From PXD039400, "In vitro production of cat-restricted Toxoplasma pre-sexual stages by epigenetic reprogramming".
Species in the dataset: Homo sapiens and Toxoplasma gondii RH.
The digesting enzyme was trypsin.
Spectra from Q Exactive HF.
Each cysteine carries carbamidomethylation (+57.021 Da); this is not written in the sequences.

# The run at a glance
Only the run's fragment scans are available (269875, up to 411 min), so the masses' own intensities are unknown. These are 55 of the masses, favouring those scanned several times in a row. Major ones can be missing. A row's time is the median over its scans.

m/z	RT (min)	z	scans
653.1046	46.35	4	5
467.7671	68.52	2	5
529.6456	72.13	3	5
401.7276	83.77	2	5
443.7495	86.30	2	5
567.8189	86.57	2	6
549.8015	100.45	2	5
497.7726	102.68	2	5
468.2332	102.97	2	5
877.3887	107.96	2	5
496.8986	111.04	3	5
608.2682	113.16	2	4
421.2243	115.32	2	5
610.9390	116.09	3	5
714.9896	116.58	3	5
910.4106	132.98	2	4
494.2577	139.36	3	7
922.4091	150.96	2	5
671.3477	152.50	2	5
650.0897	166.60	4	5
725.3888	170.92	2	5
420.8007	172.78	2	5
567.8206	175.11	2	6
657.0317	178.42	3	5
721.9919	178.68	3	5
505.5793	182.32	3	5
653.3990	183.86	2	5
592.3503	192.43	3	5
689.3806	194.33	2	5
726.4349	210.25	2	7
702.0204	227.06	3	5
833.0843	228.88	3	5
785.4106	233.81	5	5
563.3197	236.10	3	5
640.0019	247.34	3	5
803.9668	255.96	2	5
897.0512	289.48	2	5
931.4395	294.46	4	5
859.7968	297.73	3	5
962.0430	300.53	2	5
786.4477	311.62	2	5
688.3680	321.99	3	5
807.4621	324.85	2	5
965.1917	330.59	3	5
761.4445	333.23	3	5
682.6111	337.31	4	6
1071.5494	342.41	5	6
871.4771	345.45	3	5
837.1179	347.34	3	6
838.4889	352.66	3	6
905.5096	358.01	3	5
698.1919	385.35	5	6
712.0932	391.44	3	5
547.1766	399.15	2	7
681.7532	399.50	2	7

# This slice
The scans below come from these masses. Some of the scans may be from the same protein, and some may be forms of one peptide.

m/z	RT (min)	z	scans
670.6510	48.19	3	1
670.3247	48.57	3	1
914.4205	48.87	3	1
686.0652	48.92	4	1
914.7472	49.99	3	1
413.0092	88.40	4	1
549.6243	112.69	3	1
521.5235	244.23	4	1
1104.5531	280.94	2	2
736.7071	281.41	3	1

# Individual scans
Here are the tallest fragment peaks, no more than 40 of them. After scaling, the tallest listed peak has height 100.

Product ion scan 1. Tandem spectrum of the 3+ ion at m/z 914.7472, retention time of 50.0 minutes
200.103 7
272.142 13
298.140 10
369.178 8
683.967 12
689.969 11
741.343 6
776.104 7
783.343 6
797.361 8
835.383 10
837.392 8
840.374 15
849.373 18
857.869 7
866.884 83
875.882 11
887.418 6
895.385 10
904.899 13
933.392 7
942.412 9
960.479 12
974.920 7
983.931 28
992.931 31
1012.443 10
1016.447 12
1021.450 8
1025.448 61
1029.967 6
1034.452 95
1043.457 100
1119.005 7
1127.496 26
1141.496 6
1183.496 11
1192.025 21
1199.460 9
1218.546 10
What it could be:
  ECEGEKAEEHKVN[Deamidated]GVEGTTPAEAAQA, favoured, 80%
  other, outside chance, 20%
Peak identities: b19++ (1043.457), b19-H2O++ (1034.452), b18++ (992.931), b18-H2O++ (983.931), b21++ (1127.496), b22++ (1192.025), b15++ (849.373), b15-H2O++ (840.374), b16-H2O++ (904.899), b22-NH3++ (1183.496), b23-H2O++ (1218.546), int(PAE) (298.140), b10 (1199.460), b17++ (942.412), int(PAEA) (369.178), b17-H2O++ (933.392), y2-H2O (200.103), y8-NH3 (741.343)

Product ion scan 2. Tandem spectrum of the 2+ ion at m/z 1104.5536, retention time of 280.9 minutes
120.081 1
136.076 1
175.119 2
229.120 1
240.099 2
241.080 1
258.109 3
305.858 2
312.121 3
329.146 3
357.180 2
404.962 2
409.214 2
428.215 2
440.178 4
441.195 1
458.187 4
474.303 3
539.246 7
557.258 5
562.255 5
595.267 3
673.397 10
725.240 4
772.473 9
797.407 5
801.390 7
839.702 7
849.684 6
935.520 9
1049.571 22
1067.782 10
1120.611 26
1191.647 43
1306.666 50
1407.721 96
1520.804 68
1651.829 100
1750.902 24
What it could be:
  EAEQVMLTDAANYVAQSVIR, secure, 99%
Peak identities: y15 (1651.829), y13 (1407.721), y14 (1520.804), y12 (1306.666), y11 (1191.647), y10 (1120.611), y16 (1750.902), y9 (1049.571), y6 (673.397), y7 (772.473), y8 (935.520), b5-H2O (539.246), b7 (801.390), b5 (557.258), b4 (458.187), b4-H2O (440.178), b3-H2O (312.121), int(AEQ) (329.146), y4 (474.303), int(EQ) (258.109), int(EQ-H2O) (240.099), y1 (175.119), int(AEQV) (428.215), immonium Y (136.076)

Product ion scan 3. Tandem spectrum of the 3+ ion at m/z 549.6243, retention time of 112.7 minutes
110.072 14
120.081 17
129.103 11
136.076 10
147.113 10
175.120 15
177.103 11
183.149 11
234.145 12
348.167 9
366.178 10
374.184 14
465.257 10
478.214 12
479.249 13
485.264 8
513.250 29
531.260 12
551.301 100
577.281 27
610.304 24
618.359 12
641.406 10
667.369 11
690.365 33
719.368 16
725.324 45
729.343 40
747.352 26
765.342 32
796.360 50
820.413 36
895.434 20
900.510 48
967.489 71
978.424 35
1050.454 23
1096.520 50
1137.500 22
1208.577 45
What it could be:
  HLDFPHPIIVEDSK, secure, 99%
Peak identities: y8 (900.510), b6-H2O (729.343), y6 (690.365), b4 (513.250), y5 (577.281), b6 (747.352), b5 (610.304), immonium F (120.081), a6 (719.368), immonium H (110.072), b6++ (374.184), b8++ (479.249), y2 (234.145), y4 (478.214), int(PIIVED) (667.369), y1-H2O (129.103), b3 (366.178), y1 (147.113), b3-H2O (348.167)

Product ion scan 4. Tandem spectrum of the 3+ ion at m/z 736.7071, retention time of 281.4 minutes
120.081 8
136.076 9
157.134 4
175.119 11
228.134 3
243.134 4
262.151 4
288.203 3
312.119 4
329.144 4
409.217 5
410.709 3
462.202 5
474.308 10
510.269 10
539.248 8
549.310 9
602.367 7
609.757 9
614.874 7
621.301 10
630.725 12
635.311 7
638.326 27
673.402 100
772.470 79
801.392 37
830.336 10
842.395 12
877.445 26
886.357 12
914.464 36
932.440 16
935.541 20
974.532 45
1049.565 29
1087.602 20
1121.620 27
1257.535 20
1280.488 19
Same neutral mass as scan 2, at another charge. Recurring here: scan 2's b7, y1, y4, y6, y7, y8 and y9.
What it could be:
  EAEQVMLTDAANYVAQSVIR, probable, 90%
Peak identities: y6 (673.402), y7 (772.470), b7 (801.392), y9 (1049.565), y8 (935.541), y1 (175.119), y4 (474.308), immonium Y (136.076), b5-H2O (539.248), y5 (602.367), b3-H2O (312.119), y2 (288.203), int(QV) (228.134)

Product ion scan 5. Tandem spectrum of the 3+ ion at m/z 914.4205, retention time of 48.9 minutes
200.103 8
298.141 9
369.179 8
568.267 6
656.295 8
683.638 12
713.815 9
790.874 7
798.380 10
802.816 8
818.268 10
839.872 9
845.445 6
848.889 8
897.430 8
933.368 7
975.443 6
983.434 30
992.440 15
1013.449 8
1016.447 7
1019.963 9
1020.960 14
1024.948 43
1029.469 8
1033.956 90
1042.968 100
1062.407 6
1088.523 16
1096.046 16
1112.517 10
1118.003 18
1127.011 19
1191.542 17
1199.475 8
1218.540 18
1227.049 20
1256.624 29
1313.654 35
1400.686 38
What it could be:
  ECEGEKAEEHKVNGVEGTTPAEAAQA, probable, 90%
Peak identities: b19++ (1042.968), b19-H2O++ (1033.956), b18-H2O++ (983.434), b23++ (1227.049), b21++ (1127.011), b21-H2O++ (1118.003), b23-NH3++ (1218.540), b22++ (1191.542), b18++ (992.440), b12++ (713.815), int(PAE) (298.141), b15-H2O++ (839.872), y2-H2O (200.103), b15++ (848.889), b10 (1199.475), int(PAEA) (369.179), b8 (933.368), b9 (1062.407)

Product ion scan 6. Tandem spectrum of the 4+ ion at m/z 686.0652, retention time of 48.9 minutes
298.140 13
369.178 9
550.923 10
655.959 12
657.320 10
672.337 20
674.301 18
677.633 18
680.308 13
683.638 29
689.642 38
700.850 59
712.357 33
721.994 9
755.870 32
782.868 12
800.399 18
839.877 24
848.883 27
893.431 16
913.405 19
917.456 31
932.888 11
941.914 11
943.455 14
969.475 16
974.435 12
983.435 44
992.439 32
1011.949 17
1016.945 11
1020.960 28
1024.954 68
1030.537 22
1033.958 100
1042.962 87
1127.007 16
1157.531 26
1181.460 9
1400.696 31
The same neutral mass as scan 5, at another charge and at about the same time. Shared peaks include that scan's b15++, b18++, b19++ and b21++.
What it could be:
  ECEGEKAEEHKVNGVEGTTPAEAAQA, probable, 90%
Peak identities: b19-H2O++ (1033.958), b19++ (1042.962), b18-H2O++ (983.435), b18++ (992.439), b15++ (848.883), b15-H2O++ (839.877), b16++ (913.405), b21++ (1127.007), int(PAE) (298.140), b17++ (941.914), y7 (657.320), b10-H2O (1181.460), int(PAEA) (369.178)

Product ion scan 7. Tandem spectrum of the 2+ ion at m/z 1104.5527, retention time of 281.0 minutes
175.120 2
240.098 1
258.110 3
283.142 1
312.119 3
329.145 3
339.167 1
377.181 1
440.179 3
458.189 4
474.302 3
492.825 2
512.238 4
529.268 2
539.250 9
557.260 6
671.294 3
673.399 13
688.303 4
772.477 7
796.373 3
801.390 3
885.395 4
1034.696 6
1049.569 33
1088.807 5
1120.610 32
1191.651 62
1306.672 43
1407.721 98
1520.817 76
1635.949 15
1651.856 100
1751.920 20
Same precursor as scan 2 and at about the same time. Recurring here: that scan's y7, y9, y10, y11, y12, y13, y14 and y15.
What it could be:
  EAEQVMLTDAANYVAQSVIR, secure, 99%
Peak identities: y15 (1651.856), y13 (1407.721), y14 (1520.817), y11 (1191.651), y12 (1306.672), y9 (1049.569), y10 (1120.610), y6 (673.399), b5-H2O (539.250), y7 (772.477), b5 (557.260), b4 (458.189), b8-NH3 (885.395), b6 (688.303), y4 (474.302), b7 (801.390), int(AEQ) (329.145), b4-H2O (440.179), b3-H2O (312.119), int(EQ) (258.110), y1 (175.120), int(EQ-H2O) (240.098), int(NYV) (377.181)

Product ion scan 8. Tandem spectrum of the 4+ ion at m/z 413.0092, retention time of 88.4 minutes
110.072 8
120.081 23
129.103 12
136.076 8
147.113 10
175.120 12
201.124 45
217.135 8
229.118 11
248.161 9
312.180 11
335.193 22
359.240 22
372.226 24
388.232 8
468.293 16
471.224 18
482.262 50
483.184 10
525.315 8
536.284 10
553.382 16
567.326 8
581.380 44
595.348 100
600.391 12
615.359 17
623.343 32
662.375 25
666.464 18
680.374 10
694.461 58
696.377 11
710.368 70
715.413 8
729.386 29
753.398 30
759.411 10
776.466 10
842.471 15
What it could be:
  ITRPLLLLNDKPAGK, secure, 99%
Peak identities: b6 (694.461), b5 (581.380), y7 (729.386), y4 (372.226), a6 (666.464), a5 (553.382), b4 (468.293), y8 (842.471), y1-H2O (129.103), y1 (147.113)

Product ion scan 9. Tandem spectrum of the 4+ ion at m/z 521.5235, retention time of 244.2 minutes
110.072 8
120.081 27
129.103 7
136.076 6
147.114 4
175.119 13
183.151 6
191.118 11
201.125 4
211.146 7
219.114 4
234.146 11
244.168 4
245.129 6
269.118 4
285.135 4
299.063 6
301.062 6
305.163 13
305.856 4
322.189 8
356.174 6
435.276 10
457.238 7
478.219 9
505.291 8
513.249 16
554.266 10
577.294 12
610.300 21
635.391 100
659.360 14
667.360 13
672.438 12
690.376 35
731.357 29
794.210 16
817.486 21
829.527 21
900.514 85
Compared with scan 3, the neutral mass is about 436.21 Da heavier. Recurring here: scan 3's y1, y2, y4, y5, y6 and y8.
What it could be:
  AFAFHLDFPHPIIVEDSK, probable, 90%
Peak identities: y8 (900.514), y6 (690.376), immonium F (120.081), int(FHLD) (513.249), y5 (577.294), y2 (234.146), a2 (191.118), y4 (478.219), immonium H (110.072), y1-H2O (129.103), int(AFH) (356.174), y1 (147.114), b2 (219.114)

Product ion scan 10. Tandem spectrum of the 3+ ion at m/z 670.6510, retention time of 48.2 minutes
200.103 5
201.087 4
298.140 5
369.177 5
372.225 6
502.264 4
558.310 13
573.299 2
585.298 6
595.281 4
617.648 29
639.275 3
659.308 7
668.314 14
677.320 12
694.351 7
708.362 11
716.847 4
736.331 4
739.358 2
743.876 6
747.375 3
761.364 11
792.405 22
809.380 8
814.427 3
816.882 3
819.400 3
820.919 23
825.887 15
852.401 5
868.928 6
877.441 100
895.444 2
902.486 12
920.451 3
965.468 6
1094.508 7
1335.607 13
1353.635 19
Against scan 5, the neutral mass is about 731.31 Da lighter. Moved by the same mass, divided by the ion's charge: scan 5's b19++ to 677.320 (b13++ here), b21++ to 761.364 (b15++ here), b22++ to 825.887 (b16++ here).
What it could be:
  AEEHKVN[Deamidated]GVEGTTPAEAAQA, probable, 90%
Peak identities: b13 (1353.635), b16++ (825.887), b13-H2O++ (668.314), b13-H2O (1335.607), b13++ (677.320), b15++ (761.364), b7 (809.380), b6 (694.351), b10 (1094.508), b9 (965.468), b17-H2O++ (852.401), int(PAEA) (369.177), b5++ (298.140), y2-H2O (200.103), b14-H2O++ (716.847), b5 (595.281), b2 (201.087), b16-H2O++ (816.882)

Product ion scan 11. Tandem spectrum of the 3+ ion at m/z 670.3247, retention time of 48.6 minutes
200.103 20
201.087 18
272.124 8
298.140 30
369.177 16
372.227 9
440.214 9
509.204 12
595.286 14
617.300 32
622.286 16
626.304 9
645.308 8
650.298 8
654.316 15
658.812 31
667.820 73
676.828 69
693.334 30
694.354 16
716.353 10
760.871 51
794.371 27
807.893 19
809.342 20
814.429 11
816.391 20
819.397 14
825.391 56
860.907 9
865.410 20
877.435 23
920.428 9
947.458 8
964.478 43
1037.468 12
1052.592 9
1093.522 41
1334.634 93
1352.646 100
Relative to scan 10, this peptide measures about 0.98 Da lighter. The peaks in common include scan 10's b2, b5, b5++ and b6. Shifted by that mass, divided by the ion's charge: scan 10's b9 to 964.478, b10 to 1093.522, b13 to 1352.646, b13++ to 676.828, b15++ to 760.871.
What it could be:
  AEEHKVNGVEGTTPAEAAQA, secure, 99%
Peak identities: b13 (1352.646), b13-H2O (1334.634), b13-H2O++ (667.820), b13++ (676.828), b16++ (825.391), b15++ (760.871), b9 (964.478), b10 (1093.522), b12-H2O++ (617.300), b5++ (298.140), b8 (865.410), y2-H2O (200.103), b16-H2O++ (816.391), b2 (201.087), int(PAEA) (369.177), b6 (694.354), b5 (595.286), b14-H2O++ (716.353), b17++ (860.907), b12++ (626.304), int(PAEAA) (440.214), y3-NH3 (272.124), b9-NH3 (947.458)

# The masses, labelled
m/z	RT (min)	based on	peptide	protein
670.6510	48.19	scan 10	AEEHKVN[Deamidated]GVEGTTPAEAAQA	CS domain protein (B9QQK5)
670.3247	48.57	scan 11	AEEHKVNGVEGTTPAEAAQA	CS domain protein (B9QQK5)
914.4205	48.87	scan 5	ECEGEKAEEHKVNGVEGTTPAEAAQA	CS domain protein (B9QQK5)
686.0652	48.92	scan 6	ECEGEKAEEHKVNGVEGTTPAEAAQA	CS domain protein (B9QQK5)
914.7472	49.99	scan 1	ECEGEKAEEHKVN[Deamidated]GVEGTTPAEAAQA (uncertain)	CS domain protein (B9QQK5), if the peptide is right
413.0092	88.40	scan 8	ITRPLLLLNDKPAGK	CPNE2
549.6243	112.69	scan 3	HLDFPHPIIVEDSK	CS domain protein (B9QQK5)
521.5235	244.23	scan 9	AFAFHLDFPHPIIVEDSK	CS domain protein (B9QQK5)
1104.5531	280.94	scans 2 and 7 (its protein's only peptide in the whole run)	EAEQVMLTDAANYVAQSVIR	Family UPF0172 protein (A0A125YJ34) (rests on one peptide)
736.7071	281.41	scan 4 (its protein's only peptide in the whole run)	EAEQVMLTDAANYVAQSVIR	Family UPF0172 protein (A0A125YJ34) (rests on one peptide)

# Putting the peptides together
- Scans 3, 5, 6, 9, 10 and 11: 4 peptides of CS domain protein (BN1205_059010, B9QQK5, Toxoplasma gondii). These scans cover residues 51-68 and 207-232 of its 232 residues. Scan 1 may belong here too.